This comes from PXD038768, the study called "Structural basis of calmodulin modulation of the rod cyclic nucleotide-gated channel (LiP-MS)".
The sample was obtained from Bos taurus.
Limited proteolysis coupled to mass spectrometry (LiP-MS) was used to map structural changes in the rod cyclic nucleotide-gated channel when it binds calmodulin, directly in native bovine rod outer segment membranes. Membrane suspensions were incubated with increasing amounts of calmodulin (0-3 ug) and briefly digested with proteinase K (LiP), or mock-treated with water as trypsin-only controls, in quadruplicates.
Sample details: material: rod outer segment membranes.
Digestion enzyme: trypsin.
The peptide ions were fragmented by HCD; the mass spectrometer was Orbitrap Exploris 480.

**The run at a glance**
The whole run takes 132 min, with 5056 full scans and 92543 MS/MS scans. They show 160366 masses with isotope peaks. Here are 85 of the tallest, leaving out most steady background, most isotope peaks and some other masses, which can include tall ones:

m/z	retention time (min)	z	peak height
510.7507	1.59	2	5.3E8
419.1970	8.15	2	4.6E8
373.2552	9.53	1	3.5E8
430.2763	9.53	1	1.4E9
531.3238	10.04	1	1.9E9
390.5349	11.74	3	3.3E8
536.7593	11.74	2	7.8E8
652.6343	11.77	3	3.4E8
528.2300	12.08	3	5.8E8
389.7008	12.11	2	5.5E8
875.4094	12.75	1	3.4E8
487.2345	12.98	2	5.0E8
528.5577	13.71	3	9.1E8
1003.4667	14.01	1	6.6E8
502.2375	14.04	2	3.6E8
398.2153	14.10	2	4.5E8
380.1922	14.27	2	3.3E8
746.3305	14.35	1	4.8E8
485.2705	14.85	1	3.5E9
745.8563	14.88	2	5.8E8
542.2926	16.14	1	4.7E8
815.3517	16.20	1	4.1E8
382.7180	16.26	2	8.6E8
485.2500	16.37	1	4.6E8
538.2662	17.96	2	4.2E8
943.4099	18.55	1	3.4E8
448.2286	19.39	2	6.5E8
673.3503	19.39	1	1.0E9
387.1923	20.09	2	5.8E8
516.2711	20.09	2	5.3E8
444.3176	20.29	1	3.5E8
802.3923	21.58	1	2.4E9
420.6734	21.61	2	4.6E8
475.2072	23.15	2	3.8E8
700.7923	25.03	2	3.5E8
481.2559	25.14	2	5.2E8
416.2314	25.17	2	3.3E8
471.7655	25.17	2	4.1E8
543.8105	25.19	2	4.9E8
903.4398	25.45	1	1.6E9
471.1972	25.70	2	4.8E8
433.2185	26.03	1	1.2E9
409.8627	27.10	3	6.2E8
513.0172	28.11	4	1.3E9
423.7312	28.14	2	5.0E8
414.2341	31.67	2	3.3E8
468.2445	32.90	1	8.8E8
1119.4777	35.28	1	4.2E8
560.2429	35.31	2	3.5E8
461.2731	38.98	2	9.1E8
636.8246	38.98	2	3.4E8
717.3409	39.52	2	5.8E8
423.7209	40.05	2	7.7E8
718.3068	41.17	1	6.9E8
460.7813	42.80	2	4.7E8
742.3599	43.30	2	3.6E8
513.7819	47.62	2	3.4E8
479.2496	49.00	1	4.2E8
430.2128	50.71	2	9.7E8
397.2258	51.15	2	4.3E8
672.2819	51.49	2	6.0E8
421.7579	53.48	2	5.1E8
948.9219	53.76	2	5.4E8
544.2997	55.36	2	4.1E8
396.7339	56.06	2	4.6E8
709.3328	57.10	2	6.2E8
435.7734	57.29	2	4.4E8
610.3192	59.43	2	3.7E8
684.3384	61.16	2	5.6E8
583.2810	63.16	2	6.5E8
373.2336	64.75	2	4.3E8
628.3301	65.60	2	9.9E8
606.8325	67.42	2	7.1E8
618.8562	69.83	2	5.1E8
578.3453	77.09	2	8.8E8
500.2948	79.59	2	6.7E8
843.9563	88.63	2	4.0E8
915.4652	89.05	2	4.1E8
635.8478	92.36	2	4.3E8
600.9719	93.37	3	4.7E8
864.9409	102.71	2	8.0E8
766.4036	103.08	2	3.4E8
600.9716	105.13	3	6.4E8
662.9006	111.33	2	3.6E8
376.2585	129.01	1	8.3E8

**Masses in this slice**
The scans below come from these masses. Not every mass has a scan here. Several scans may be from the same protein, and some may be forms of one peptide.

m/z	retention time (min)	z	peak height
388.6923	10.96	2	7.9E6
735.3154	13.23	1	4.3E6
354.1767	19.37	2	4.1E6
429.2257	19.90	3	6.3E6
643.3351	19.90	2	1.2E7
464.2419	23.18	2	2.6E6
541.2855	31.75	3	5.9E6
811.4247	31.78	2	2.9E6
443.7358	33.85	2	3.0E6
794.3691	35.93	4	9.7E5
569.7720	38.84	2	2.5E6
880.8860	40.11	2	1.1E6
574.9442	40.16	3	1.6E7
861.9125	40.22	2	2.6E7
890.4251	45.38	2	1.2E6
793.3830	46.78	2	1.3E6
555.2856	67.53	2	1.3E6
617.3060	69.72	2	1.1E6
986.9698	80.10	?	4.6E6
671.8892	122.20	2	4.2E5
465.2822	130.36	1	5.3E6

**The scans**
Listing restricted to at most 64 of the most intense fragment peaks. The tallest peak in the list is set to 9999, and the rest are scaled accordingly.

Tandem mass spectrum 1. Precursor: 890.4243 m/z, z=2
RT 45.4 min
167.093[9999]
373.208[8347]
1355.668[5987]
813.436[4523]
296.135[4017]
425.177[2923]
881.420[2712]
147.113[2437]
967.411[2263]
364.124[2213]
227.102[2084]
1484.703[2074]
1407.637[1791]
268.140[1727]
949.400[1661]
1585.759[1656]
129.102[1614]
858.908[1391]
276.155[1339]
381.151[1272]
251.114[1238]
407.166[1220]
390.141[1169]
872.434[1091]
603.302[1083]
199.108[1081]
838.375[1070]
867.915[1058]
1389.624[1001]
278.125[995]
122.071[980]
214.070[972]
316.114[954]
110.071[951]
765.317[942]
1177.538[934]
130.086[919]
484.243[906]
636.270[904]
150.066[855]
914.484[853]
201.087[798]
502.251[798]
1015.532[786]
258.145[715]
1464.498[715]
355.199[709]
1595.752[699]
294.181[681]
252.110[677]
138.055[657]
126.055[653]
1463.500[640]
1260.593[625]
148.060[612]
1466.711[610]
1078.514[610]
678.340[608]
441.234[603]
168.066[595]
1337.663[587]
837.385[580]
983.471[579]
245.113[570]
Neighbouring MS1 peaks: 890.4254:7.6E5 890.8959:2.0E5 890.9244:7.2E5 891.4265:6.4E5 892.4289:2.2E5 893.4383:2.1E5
Peptide call: H[Carbamidomethyl]TEPNETTPLTEPEK
Probability: 75%
Next best: [Carbamidomethyl]-HTEPNETTPLTEPEK - 10%
The fragments leave the site open.
Source protein: Neural cell adhesion molecule 1 (NCAM1, P31836)
Peak assignments for the first candidate: imm. H = 110.071 | y1-H2O = 129.102 | y1-NH3 = 130.086 | y1 = 147.113 | a1 = 167.093 | internal TP = 199.108 | internal EP = 227.102 | y2-H2O = 258.145 | a2 = 268.140 | y2 = 276.155 | b2-H2O = 278.125 | b2 = 296.135 | y3-H2O = 355.199 | y3 = 373.208 | b3-H2O = 407.166 | b3 = 425.177 | internal PLTE = 441.234 | y4-H2O = 484.243 | y4 = 502.251 | y5 = 603.302 | b5 = 636.270 | y12++ = 678.340 | b6 = 765.317 | y7 = 813.436 | precursor-H2O++ = 881.420 | y8 = 914.484 | b8-H2O = 949.400 | b8 = 967.411 | y9 = 1015.532 | b10 = 1177.538 | b11-H2O = 1260.593 | y12-H2O = 1337.663 | y12 = 1355.668 | b12-H2O = 1389.624 | b12 = 1407.637 | y13-H2O = 1466.711 | y13 = 1484.703 | y14 = 1585.759

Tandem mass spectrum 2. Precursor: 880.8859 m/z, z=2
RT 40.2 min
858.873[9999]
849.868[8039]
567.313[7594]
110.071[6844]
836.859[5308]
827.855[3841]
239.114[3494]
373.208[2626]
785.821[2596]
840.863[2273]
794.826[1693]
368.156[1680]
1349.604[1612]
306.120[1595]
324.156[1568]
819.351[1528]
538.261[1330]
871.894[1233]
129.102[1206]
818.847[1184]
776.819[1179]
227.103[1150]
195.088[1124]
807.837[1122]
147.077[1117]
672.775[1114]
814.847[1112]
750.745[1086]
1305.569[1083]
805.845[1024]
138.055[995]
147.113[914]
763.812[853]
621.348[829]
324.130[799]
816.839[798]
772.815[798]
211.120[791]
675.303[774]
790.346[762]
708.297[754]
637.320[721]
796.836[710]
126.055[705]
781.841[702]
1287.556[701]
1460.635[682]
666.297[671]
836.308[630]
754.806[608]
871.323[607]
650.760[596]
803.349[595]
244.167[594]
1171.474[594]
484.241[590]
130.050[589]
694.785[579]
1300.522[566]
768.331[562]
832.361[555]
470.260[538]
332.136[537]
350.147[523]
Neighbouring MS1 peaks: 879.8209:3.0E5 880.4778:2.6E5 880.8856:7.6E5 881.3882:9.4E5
Peptide call: HTEPNETTPLTEPEK, carrying a calcium ion in place of two protons (+37.947 Da) at an undetermined site
Probability: 40%
Source protein: Neural cell adhesion molecule 1 (NCAM1, P31836), if the peptide is right
Peak assignments: imm. H = 110.071 | y1-H2O = 129.102 | y1 = 147.113 | a2 = 211.120 | b2 = 239.114 | b3-H2O = 350.147 | b3 = 368.156 | y3 = 373.208 | y4-H2O = 484.241 | b12++ = 694.785 | y14-H2O++ = 803.349 | b14++ = 807.837

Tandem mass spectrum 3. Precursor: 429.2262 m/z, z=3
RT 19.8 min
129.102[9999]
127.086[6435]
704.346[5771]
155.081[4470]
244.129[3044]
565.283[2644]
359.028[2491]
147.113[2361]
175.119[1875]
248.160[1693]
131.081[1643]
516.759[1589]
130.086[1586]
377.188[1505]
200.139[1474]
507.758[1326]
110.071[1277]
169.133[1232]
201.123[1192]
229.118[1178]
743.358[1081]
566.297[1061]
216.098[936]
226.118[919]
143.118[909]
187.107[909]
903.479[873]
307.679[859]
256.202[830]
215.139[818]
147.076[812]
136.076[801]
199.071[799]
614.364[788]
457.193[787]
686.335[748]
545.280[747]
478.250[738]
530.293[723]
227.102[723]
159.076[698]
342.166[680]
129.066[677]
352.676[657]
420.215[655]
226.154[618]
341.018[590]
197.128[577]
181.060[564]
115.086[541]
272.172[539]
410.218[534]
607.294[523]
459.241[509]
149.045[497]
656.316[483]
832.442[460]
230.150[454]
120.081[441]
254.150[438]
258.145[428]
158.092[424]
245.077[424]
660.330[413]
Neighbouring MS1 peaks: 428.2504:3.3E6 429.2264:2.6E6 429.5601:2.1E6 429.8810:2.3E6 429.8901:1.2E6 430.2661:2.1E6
Peptide call: GPVEAKPETETK
Probability: 99%
Source protein: Neural cell adhesion molecule 1 (NCAM1, P31836)
Peak assignments: a2 = 127.086 | y1-H2O = 129.102 | y1-NH3 = 130.086 | y1 = 147.113 | b2 = 155.081 | a3 = 226.154 | y2-H2O = 230.150 | y2 = 248.160 | b3 = 254.150 | y6++ = 352.676 | y11+++ = 410.218 | internal PETE = 457.193 | y4 = 478.250 | y9-H2O++ = 507.758 | y9++ = 516.759 | y10++ = 566.297 | y5 = 607.294 | y6-H2O = 686.335 | y6 = 704.346 | y7 = 832.442 | y8 = 903.479

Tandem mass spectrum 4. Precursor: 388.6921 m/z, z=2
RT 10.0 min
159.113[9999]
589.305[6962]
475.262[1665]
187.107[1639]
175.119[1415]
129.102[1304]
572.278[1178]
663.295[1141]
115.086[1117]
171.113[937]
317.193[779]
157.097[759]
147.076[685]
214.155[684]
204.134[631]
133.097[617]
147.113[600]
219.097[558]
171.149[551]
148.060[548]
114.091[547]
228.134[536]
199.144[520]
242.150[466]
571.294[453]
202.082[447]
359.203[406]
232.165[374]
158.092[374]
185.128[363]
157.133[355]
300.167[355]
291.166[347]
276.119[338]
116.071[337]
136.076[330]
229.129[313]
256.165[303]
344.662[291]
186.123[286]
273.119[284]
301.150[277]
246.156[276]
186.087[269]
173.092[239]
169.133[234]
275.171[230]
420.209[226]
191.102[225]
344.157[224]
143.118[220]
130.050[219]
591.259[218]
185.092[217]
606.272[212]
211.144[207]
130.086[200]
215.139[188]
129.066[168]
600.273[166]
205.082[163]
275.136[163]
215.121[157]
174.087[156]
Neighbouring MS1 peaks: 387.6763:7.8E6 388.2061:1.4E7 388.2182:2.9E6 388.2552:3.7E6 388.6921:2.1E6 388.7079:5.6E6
Peptide call: LGAEC[Carbamidomethyl]AR
Probability: 65%
Source protein: Kinesin family member 7 (KIF7, A0A3Q1LM07), if the peptide is right
Peak assignments: a2 = 143.118 | y1-NH3 = 158.092 | b2 = 171.113 | y1 = 175.119 | a3 = 214.155 | y2-NH3 = 229.129 | b3 = 242.150 | y2 = 246.156 | y5 = 606.272

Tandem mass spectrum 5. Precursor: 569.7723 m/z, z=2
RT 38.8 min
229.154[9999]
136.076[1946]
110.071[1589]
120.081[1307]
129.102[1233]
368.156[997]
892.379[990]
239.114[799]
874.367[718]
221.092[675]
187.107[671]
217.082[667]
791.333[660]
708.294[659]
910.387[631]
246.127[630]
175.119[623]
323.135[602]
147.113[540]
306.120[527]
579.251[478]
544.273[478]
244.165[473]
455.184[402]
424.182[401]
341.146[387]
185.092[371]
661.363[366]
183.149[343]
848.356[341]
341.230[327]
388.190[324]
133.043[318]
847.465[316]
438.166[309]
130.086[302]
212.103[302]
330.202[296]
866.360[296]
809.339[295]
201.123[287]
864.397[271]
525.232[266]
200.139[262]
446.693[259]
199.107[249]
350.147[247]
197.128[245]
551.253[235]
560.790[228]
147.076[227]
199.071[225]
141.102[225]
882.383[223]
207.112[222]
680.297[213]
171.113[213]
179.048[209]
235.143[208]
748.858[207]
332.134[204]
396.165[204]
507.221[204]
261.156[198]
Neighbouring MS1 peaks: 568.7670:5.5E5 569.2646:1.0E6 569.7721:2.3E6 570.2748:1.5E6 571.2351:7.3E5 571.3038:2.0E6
Peptide call: HTEPNETTPL
Probability: 99%
Source protein: Neural cell adhesion molecule 1 (NCAM1, P31836)
Peak assignments: imm. H = 110.071 | internal TP-CO = 171.113 | internal TP = 199.107 | internal PN = 212.103 | y2 = 229.154 | b2 = 239.114 | internal EPN-H2O = 323.135 | y3 = 330.202 | internal EPN = 341.146 | b3-H2O = 350.147 | b3 = 368.156 | b7-H2O++ = 396.165 | b8-H2O++ = 446.693 | a5 = 551.253 | b5 = 579.251 | a6 = 680.297 | b6 = 708.294 | b7-H2O = 791.333 | b7 = 809.339 | b8-H2O = 892.379 | b8 = 910.387

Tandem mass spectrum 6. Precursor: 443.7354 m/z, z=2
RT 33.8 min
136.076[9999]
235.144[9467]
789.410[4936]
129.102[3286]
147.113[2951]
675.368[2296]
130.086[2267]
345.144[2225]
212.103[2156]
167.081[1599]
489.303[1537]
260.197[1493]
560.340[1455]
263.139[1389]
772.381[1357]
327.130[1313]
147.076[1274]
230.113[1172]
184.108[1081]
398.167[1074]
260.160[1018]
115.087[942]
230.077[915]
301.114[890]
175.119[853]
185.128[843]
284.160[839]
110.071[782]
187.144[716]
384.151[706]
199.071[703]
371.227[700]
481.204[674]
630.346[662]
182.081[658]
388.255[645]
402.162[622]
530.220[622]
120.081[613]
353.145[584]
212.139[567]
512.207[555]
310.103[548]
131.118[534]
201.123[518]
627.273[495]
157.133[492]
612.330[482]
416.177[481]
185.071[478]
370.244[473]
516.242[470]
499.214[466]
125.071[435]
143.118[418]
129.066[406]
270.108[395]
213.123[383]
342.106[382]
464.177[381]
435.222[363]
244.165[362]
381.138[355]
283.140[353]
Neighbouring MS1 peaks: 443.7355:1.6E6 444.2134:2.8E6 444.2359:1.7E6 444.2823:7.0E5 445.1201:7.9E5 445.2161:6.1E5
Peptide call: PNDATQIK
Probability: 99%
Source protein: Neural cell adhesion molecule 1 (NCAM1, P31836)
Peak assignments: y1-H2O = 129.102 | y1-NH3 = 130.086 | y1 = 147.113 | a2 = 184.108 | b2 = 212.103 | y2 = 260.197 | internal NDA = 301.114 | b3-NH3 = 310.103 | b3 = 327.130 | y3-H2O = 370.244 | y3-NH3 = 371.227 | b4-NH3 = 381.138 | y3 = 388.255 | b4 = 398.167 | internal NDAT = 402.162 | internal DATQ = 416.177 | precursor-NH3++ = 435.222 | b5-H2O = 481.204 | y4 = 489.303 | b5 = 499.214 | y5 = 560.340 | b6 = 627.273 | y6 = 675.368 | y7-NH3 = 772.381 | y7 = 789.410

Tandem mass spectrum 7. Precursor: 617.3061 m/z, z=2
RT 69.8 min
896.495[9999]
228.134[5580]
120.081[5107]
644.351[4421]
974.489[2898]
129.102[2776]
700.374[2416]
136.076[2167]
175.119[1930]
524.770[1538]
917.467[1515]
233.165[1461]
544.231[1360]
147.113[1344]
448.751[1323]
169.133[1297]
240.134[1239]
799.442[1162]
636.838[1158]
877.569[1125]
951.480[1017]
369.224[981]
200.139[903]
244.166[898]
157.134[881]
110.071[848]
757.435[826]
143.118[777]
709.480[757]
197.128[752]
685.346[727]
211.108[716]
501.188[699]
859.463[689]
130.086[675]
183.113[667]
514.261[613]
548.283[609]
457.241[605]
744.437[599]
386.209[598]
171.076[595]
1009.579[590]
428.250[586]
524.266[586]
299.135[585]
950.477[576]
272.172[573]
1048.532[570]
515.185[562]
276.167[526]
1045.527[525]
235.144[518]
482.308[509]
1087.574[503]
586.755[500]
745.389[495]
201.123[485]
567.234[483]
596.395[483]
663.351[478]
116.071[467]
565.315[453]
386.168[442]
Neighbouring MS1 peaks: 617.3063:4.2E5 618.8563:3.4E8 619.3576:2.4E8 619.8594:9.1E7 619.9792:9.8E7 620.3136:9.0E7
Peptide call: STQC[Carbamidomethyl]IPVSWR
Probability: 90%
Source protein: Very low-density lipoprotein receptor (VLDLR, A0A3Q1M7D4)
Peak assignments: b2-H2O = 171.076 | y1 = 175.119 | b3-H2O = 299.135 | y8-H2O++ = 514.261 | y5 = 644.351 | y6 = 757.435 | y7 = 917.467 | y8 = 1045.527

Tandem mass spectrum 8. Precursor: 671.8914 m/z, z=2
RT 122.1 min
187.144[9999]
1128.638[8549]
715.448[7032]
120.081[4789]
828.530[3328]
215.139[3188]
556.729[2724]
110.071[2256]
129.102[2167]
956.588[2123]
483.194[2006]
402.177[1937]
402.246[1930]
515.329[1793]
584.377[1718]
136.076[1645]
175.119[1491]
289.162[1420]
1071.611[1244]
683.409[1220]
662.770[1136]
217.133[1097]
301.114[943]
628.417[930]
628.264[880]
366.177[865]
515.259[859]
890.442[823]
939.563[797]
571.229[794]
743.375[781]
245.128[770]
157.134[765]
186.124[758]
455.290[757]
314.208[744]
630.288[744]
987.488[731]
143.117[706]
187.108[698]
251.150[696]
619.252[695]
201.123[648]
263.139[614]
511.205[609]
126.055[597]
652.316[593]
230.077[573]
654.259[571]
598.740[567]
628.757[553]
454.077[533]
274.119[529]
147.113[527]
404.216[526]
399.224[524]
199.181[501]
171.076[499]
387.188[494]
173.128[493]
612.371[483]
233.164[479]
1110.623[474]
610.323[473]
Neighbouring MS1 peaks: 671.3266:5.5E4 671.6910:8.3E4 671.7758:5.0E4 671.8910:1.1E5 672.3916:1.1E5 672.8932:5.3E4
Peptide call: TLGDQLSLLLGGR
Probability: 99%
Source protein: C-type mannose receptor 2 (MRC2, A0A3Q1M5H7)
Peak assignments: internal LS-CO = 173.128 | y1 = 175.119 | a2 = 187.144 | internal LS = 201.123 | b2 = 215.139 | y3 = 289.162 | internal GDQ = 301.114 | internal LSL = 314.208 | b4 = 387.188 | y4 = 402.246 | y5 = 515.329 | b6-H2O = 610.323 | y6 = 628.417 | y7 = 715.448 | y8 = 828.530 | y9-NH3 = 939.563 | y9 = 956.588 | y10 = 1071.611 | y11-H2O = 1110.623 | y11 = 1128.638

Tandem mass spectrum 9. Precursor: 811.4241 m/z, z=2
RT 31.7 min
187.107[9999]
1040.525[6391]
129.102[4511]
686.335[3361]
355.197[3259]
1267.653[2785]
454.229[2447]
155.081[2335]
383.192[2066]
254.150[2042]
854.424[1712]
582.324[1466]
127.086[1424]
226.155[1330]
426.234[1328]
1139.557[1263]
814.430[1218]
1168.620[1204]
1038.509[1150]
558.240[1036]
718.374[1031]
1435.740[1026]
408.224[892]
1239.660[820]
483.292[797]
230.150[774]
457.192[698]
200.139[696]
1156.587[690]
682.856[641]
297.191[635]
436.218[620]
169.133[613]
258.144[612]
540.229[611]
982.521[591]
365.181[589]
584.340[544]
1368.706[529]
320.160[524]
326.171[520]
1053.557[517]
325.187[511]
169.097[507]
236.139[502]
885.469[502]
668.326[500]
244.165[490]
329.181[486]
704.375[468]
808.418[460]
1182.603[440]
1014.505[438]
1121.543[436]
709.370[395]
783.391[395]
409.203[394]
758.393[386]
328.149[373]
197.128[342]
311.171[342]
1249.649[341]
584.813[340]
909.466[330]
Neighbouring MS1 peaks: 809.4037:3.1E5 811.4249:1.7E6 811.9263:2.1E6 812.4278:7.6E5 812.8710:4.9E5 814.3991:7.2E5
Relative to scan 3, this peptide measures about 336.18 Da heavier. Recurring here: that scan's b2 and b3. Moved by the same mass: scan 3's y1 to 483.292 (y5 here), y2 to 584.340 (y6 here), y4 to 814.430 (y8 here), y6 to 1040.525 (y10 here), y7 to 1168.620 (y11 here).
Peptide call: GPVEAKPETETKPAPA
Probability: 99%
Source protein: Neural cell adhesion molecule 1 (NCAM1, P31836)
Peak assignments: a2 = 127.086 | b2 = 155.081 | y2-H2O = 169.097 | internal PV-CO = 169.133 | y2 = 187.107 | internal PV = 197.128 | internal AK = 200.139 | a3 = 226.155 | internal TK = 230.150 | b3-H2O = 236.139 | b3 = 254.150 | y3 = 258.144 | internal AKP = 297.191 | internal EAK-H2O = 311.171 | internal PVE = 326.171 | internal PET = 328.149 | internal EAK = 329.181 | y4 = 355.197 | b4-H2O = 365.181 | b4 = 383.192 | a5 = 426.234 | b5-H2O = 436.218 | b5 = 454.229 | internal PETE = 457.192 | y5 = 483.292 | internal PETET = 558.240 | b6 = 582.324 | y6 = 584.340 | y11++ = 584.813 | b13++ = 682.856 | internal PETETK = 686.335 | b14-H2O++ = 709.370 | b14++ = 718.374 | b15-NH3++ = 758.393 | b8 = 808.418 | y8 = 814.430 | b9 = 909.466 | b10 = 1038.509 | y10 = 1040.525 | b11-H2O = 1121.543 | b11 = 1139.557 | y11 = 1168.620 | y12 = 1239.660 | b12-H2O = 1249.649 | b12 = 1267.653 | y13 = 1368.706 | b14 = 1435.740

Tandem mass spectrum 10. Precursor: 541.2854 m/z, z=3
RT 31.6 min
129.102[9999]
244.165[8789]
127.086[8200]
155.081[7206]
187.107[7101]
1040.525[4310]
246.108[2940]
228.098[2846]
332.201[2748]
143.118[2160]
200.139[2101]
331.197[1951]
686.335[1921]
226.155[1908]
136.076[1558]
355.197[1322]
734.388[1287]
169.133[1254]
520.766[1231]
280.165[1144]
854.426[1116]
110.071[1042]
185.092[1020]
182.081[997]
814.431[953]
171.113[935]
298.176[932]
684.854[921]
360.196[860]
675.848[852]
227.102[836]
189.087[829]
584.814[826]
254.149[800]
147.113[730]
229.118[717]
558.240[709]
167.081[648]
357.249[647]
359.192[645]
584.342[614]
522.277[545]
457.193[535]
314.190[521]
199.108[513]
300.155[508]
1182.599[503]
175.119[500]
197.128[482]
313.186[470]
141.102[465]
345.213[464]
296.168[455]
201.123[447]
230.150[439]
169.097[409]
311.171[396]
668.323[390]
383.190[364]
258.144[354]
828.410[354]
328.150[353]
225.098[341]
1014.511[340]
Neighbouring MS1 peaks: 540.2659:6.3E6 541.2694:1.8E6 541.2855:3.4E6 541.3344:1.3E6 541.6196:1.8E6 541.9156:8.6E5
Same neutral mass as scan 9, in a different charge state and at about the same time. Shared peaks include that scan's b4, y2, y3, y4, y6, y8, y10 and y11++.
Peptide call: GPVEAKPETETKPAPA
Probability: 99%
Source protein: Neural cell adhesion molecule 1 (NCAM1, P31836)
Peak assignments: a2 = 127.086 | b2 = 155.081 | y2-H2O = 169.097 | y2 = 187.107 | a3 = 226.155 | b3 = 254.149 | y3 = 258.144 | internal VEA = 300.155 | internal PET = 328.150 | y4 = 355.197 | internal ETK = 359.192 | b4 = 383.190 | internal PETE = 457.193 | y10++ = 520.766 | y15+++ = 522.277 | internal PETET = 558.240 | y6 = 584.342 | y11++ = 584.814 | y13-H2O++ = 675.848 | y13++ = 684.854 | internal PETETK = 686.335 | y14++ = 734.388 | y8 = 814.431 | y10 = 1040.525

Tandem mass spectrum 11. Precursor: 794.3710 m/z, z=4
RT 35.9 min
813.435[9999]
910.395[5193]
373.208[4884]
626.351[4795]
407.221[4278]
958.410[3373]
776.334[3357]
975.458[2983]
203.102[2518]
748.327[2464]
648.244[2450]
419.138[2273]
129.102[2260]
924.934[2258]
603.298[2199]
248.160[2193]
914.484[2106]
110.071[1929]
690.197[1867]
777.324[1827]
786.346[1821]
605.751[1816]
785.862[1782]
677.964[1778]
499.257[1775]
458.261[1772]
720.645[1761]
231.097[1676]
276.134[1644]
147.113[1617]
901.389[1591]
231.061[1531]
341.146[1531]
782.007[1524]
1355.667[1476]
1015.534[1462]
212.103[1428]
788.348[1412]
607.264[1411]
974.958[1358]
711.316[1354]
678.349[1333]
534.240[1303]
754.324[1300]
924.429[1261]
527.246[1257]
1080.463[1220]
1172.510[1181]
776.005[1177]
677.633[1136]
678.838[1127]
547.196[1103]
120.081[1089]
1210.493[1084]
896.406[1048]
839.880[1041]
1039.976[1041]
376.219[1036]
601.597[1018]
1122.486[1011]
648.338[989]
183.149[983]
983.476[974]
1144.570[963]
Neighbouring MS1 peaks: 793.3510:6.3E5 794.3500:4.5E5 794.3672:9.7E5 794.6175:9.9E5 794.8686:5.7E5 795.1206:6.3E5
Peptide call: TEEERTPN[Deamidated]HDGGKHTEPNETTPLTEPEK
Probability: 85%
Source protein: Neural cell adhesion molecule 1 (NCAM1, P31836)
Peak assignments: imm. H = 110.071 | y1-H2O = 129.102 | y1 = 147.113 | a2 = 203.102 | internal PN = 212.103 | b2 = 231.097 | internal EPN = 341.146 | y3 = 373.208 | y7++ = 407.221 | y5 = 603.298 | b10++ = 605.751 | b16+++ = 607.264 | b18+++ = 677.633 | b18+++ iso1 = 677.964 | b19+++ = 720.645 | b20+++ = 754.324 | b14-H2O++ = 786.346 | y7 = 813.435 | b16-H2O++ = 901.389 | b16++ = 910.395 | y8 = 914.484 | b8 = 958.410 | y9 = 1015.534 | b19++ = 1080.463 | y10 = 1144.570 | b21-H2O++ = 1172.510 | b10 = 1210.493 | y12 = 1355.667

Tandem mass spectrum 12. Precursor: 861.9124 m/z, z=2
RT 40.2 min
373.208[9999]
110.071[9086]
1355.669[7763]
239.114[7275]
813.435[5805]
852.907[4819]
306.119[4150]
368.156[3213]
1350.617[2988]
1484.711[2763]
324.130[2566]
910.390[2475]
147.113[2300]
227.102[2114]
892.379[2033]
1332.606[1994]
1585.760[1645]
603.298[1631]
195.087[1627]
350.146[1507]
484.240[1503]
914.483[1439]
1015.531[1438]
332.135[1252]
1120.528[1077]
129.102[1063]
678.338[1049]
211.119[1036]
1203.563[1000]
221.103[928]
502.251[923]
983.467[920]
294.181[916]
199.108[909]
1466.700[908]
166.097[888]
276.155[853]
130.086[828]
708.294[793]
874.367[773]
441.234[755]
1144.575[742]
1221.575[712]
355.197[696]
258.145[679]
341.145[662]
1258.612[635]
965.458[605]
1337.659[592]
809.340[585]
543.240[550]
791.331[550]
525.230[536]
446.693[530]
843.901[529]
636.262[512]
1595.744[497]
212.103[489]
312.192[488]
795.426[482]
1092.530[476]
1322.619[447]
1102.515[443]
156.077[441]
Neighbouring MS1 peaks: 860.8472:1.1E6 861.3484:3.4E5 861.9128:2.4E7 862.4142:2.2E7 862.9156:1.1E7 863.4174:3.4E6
Relative to scan 5, the neutral mass is about 584.28 Da heavier. The peaks in common include that scan's b2, b3, b6, b7 and b8. Moved by the same mass: scan 5's y2 to 813.435 (y7 here), y3 to 914.483 (y8 here).
Peptide call: HTEPNETTPLTEPEK
Probability: 99%
Source protein: Neural cell adhesion molecule 1 (NCAM1, P31836)
Peak assignments: imm. H = 110.071 | y1-H2O = 129.102 | y1-NH3 = 130.086 | y1 = 147.113 | internal TP = 199.108 | a2 = 211.119 | internal PN = 212.103 | b2-H2O = 221.103 | internal EP = 227.102 | b2 = 239.114 | y2-H2O = 258.145 | y2 = 276.155 | internal TPL-H2O = 294.181 | internal TPL = 312.192 | internal EPN = 341.145 | b3-H2O = 350.146 | y3-H2O = 355.197 | b3 = 368.156 | y3 = 373.208 | internal PLTE = 441.234 | b8-H2O++ = 446.693 | y4-H2O = 484.240 | y4 = 502.251 | internal PNETT = 543.240 | y5 = 603.298 | y12++ = 678.338 | b6 = 708.294 | b7-H2O = 791.331 | y7-H2O = 795.426 | b7 = 809.340 | y7 = 813.435 | precursor-H2O++ = 852.907 | b8-H2O = 892.379 | b8 = 910.390 | y8 = 914.483 | y9 = 1015.531 | a10 = 1092.530 | b10-H2O = 1102.515 | b10 = 1120.528 | y10 = 1144.575 | b11-H2O = 1203.563 | b11 = 1221.575 | y11 = 1258.612 | a12 = 1322.619 | b12-H2O = 1332.606 | y12-H2O = 1337.659 | b12 = 1350.617 | y12 = 1355.669 | y13-H2O = 1466.700 | y13 = 1484.711 | y14 = 1585.760

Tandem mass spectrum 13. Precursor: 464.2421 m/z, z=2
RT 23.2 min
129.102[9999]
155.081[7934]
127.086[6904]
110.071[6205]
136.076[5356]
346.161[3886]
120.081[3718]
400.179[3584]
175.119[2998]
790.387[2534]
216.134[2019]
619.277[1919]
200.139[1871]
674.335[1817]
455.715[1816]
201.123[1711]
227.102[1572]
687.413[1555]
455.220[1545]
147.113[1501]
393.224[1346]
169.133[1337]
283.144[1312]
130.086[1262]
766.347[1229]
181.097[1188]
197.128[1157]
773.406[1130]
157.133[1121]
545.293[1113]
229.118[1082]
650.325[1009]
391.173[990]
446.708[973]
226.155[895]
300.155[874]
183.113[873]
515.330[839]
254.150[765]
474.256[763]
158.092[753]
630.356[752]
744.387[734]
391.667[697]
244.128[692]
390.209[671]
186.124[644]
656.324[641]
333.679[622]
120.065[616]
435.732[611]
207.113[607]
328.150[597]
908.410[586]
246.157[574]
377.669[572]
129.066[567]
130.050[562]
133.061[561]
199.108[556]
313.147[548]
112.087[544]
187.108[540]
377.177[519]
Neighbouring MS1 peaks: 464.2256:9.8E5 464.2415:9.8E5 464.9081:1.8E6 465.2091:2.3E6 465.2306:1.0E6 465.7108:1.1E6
Relative to scan 3, the neutral mass is about 358.19 Da lighter. Shared peaks include scan 3's b2 and b3. Shifted by that mass: that scan's y4 to 120.065 (y1 here), y6 to 346.161 (y3 here), y7 to 474.256 (y4 here), y8 to 545.293 (y5 here).
Peptide call: GPVEAKPET
Probability: 99%
Source protein: Neural cell adhesion molecule 1 (NCAM1, P31836)
Peak assignments: y1 = 120.065 | a2 = 127.086 | b2 = 155.081 | a3 = 226.155 | y4-NH3++ = 229.118 | b3 = 254.150 | internal VEA = 300.155 | y3-H2O = 328.150 | y3 = 346.161 | y8++ = 435.732 | y4 = 474.256 | y5 = 545.293 | y6-H2O = 656.324 | y6 = 674.335 | y7 = 773.406

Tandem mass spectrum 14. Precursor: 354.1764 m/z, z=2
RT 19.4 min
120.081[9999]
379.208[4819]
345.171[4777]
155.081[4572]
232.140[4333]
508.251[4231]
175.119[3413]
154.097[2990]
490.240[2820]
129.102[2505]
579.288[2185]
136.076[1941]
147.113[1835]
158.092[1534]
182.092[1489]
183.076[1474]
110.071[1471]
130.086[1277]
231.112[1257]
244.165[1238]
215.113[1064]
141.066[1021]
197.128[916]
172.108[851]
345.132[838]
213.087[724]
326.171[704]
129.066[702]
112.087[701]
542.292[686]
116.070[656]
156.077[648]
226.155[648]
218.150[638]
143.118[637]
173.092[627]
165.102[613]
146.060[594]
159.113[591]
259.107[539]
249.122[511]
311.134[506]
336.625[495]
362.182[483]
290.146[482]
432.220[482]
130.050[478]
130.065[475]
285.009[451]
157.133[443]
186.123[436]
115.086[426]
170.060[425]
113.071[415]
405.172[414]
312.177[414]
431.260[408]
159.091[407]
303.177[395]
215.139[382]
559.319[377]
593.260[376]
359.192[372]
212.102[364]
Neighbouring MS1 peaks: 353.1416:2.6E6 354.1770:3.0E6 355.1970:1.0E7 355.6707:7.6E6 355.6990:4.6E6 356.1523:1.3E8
Peptide call: GAFEGAR
Probability: 85%
Source protein: C-type mannose receptor 2 (MRC2, A0A3Q1M5H7)
Peak assignments: imm. R-NH3 = 112.087 | imm. F = 120.081 | b2 = 129.066 | y1-NH3 = 158.092 | y1 = 175.119 | y5++ = 290.146 | y3 = 303.177 | precursor-H2O++ = 345.171 | b4 = 405.172 | y4 = 432.220 | y5 = 579.288

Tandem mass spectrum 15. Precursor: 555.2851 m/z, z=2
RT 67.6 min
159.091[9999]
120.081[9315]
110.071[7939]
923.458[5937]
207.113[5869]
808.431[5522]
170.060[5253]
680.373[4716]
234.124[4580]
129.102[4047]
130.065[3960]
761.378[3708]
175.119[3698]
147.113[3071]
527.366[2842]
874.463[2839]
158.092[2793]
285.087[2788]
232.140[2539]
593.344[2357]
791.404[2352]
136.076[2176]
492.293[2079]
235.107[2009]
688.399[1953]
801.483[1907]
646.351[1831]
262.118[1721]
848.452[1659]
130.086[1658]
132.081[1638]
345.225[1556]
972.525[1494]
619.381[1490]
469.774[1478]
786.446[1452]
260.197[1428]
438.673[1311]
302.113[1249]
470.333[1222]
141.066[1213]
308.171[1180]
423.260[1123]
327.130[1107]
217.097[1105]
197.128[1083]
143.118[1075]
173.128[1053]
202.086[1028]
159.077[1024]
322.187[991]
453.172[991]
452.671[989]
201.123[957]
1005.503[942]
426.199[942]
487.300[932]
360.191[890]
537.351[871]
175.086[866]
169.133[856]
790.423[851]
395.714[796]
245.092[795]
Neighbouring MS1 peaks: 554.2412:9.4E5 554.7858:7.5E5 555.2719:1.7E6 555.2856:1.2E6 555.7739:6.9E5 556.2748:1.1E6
Peptide call: NFDNPVYLK
Probability: 80%
Source protein: Very low-density lipoprotein receptor (VLDLR, A0A3Q1M7D4), if the peptide is right
Peak assignments: imm. F = 120.081 | y1-H2O = 129.102 | y1-NH3 = 130.086 | imm. Y = 136.076 | y1 = 147.113 | a2 = 234.124 | b2-NH3 = 245.092 | y2 = 260.197 | b2 = 262.118 | y3 = 423.260 | y5 = 619.381 | y7 = 848.452

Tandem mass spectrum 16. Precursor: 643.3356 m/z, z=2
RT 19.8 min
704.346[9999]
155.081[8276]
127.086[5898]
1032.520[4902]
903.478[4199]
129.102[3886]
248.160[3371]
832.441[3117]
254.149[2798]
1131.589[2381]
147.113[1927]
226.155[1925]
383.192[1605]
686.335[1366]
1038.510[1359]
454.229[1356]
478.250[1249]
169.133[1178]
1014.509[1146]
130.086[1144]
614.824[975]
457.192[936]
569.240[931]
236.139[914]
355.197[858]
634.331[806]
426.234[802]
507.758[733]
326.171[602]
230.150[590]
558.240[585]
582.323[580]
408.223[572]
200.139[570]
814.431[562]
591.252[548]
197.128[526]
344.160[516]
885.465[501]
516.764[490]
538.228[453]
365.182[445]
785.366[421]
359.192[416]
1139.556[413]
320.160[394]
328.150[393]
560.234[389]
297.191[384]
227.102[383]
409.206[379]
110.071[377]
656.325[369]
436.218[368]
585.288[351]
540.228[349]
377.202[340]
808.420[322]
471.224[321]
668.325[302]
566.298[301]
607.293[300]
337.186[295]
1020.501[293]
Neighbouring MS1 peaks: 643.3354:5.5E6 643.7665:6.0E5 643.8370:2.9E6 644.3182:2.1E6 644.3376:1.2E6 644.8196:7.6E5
Same neutral mass as scan 3, in a different charge state and at about the same time. Shared peaks include scan 3's y2, y4, y5, y6, y7, y8, y9++ and y10++.
Peptide call: GPVEAKPETETK
Probability: 99%
Source protein: Neural cell adhesion molecule 1 (NCAM1, P31836)
Peak assignments: a2 = 127.086 | y1-H2O = 129.102 | y1-NH3 = 130.086 | y1 = 147.113 | b2 = 155.081 | internal PV-CO = 169.133 | internal PV = 197.128 | internal AK = 200.139 | a3 = 226.155 | internal PE = 227.102 | y2-H2O = 230.150 | b3-H2O = 236.139 | y2 = 248.160 | b3 = 254.149 | internal AKP = 297.191 | internal PVE = 326.171 | internal PET = 328.150 | y6-NH3++ = 344.160 | a4 = 355.197 | y3-H2O = 359.192 | b4-H2O = 365.182 | y3 = 377.202 | b4 = 383.192 | a5 = 426.234 | b5-H2O = 436.218 | b5 = 454.229 | internal PETE = 457.192 | y4 = 478.250 | y9-H2O++ = 507.758 | y9++ = 516.764 | internal PETET = 558.240 | y10++ = 566.298 | b6 = 582.323 | y5 = 607.293 | y11++ = 614.824 | precursor-H2O++ = 634.331 | y6-H2O = 686.335 | y6 = 704.346 | b8 = 808.420 | y7-H2O = 814.431 | y7 = 832.441 | y8-H2O = 885.465 | y8 = 903.478 | y9-H2O = 1014.509 | b10-H2O = 1020.501 | y9 = 1032.520 | b10 = 1038.510 | y10 = 1131.589 | b11 = 1139.556

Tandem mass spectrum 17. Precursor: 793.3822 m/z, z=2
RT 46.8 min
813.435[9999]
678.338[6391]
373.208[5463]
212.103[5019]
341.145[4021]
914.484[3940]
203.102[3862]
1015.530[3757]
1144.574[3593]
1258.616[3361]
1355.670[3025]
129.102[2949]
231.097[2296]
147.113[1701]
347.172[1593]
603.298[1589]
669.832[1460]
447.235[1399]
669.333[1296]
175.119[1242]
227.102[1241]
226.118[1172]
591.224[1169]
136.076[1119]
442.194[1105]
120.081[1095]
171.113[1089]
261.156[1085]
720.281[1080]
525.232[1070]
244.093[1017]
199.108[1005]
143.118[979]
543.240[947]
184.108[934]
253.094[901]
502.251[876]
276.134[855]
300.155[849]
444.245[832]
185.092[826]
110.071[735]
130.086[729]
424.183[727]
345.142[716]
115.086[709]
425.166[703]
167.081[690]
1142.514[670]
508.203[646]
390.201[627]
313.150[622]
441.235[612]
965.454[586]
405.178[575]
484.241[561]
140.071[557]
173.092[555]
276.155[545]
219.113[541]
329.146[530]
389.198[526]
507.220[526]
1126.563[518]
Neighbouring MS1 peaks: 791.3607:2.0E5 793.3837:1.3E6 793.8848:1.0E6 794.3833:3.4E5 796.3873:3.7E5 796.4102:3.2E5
Against scan 12, this peptide measures about 137.06 Da lighter. Shared peaks include that scan's y5, y7, y8, y9, y10, y11, y12 and y12++. Moved by the same mass: scan 12's b3 to 231.097 (b2 here).
Peptide call: TEPNETTPLTEPEK
Probability: 99%
Source protein: Neural cell adhesion molecule 1 (NCAM1, P31836)
Peak assignments: y1-H2O = 129.102 | y1-NH3 = 130.086 | y1 = 147.113 | internal TP-CO = 171.113 | internal PN-CO = 184.108 | internal TP = 199.108 | a2 = 203.102 | internal PN = 212.103 | internal EP = 227.102 | b2 = 231.097 | internal NE = 244.093 | y2 = 276.155 | a3 = 300.155 | internal EPN = 341.145 | internal NET = 345.142 | y3 = 373.208 | b4-H2O = 424.183 | b4-NH3 = 425.166 | internal PLTE = 441.235 | b4 = 442.194 | y4-H2O = 484.241 | y4 = 502.251 | internal PNETT = 543.240 | y5 = 603.298 | y12-H2O++ = 669.333 | y12-H2O++ iso1 = 669.832 | y12++ = 678.338 | y7 = 813.435 | y8 = 914.484 | b9-H2O = 965.454 | y9 = 1015.530 | y10-H2O = 1126.563 | y10 = 1144.574 | y11 = 1258.616 | y12 = 1355.670

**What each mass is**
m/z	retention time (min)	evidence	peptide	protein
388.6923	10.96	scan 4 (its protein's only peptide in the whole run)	LGAEC[Carbamidomethyl]AR (uncertain)	KIF7, if the peptide is right (rests on one peptide)
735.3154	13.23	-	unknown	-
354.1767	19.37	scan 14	GAFEGAR	MRC2
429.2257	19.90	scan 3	GPVEAKPETETK	NCAM1
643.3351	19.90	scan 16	GPVEAKPETETK	NCAM1
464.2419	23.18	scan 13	GPVEAKPET	NCAM1
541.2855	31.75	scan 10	GPVEAKPETETKPAPA	NCAM1
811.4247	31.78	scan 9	GPVEAKPETETKPAPA	NCAM1
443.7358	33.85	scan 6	PNDATQIK	NCAM1
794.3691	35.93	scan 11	TEEERTPN[Deamidated]HDGGKHTEPNETTPLTEPEK	NCAM1
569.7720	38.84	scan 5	HTEPNETTPL	NCAM1
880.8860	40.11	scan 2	HTEPNETTPLTEPEK and a calcium ion in place of two protons (+37.947 Da), position not fixed by the fragments (only a guess)	NCAM1, if the peptide is right
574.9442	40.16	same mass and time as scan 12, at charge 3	HTEPNETTPLTEPEK	NCAM1
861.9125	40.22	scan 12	HTEPNETTPLTEPEK	NCAM1
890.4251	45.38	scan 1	H[Carbamidomethyl]TEPNETTPLTEPEK (site uncertain)	NCAM1
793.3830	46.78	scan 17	TEPNETTPLTEPEK	NCAM1
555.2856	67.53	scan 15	NFDNPVYLK (uncertain)	VLDLR, if the peptide is right
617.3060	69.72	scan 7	STQC[Carbamidomethyl]IPVSWR	VLDLR
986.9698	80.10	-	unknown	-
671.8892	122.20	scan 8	TLGDQLSLLLGGR	MRC2
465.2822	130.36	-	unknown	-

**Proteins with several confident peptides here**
- Scans 1, 3, 5, 6, 9, 10, 11, 12, 13, 16 and 17: 8 peptides of Neural cell adhesion molecule 1 (NCAM1, P31836). These scans cover residues 791-834 and 840-847 of its 853 residues. Scan 2 may belong here too.
- Scans 8 and 14: 2 peptides of C-type mannose receptor 2 (MRC2, A0A3Q1M5H7). These scans cover residues 125-137 and 1445-1451 of its 1479 residues.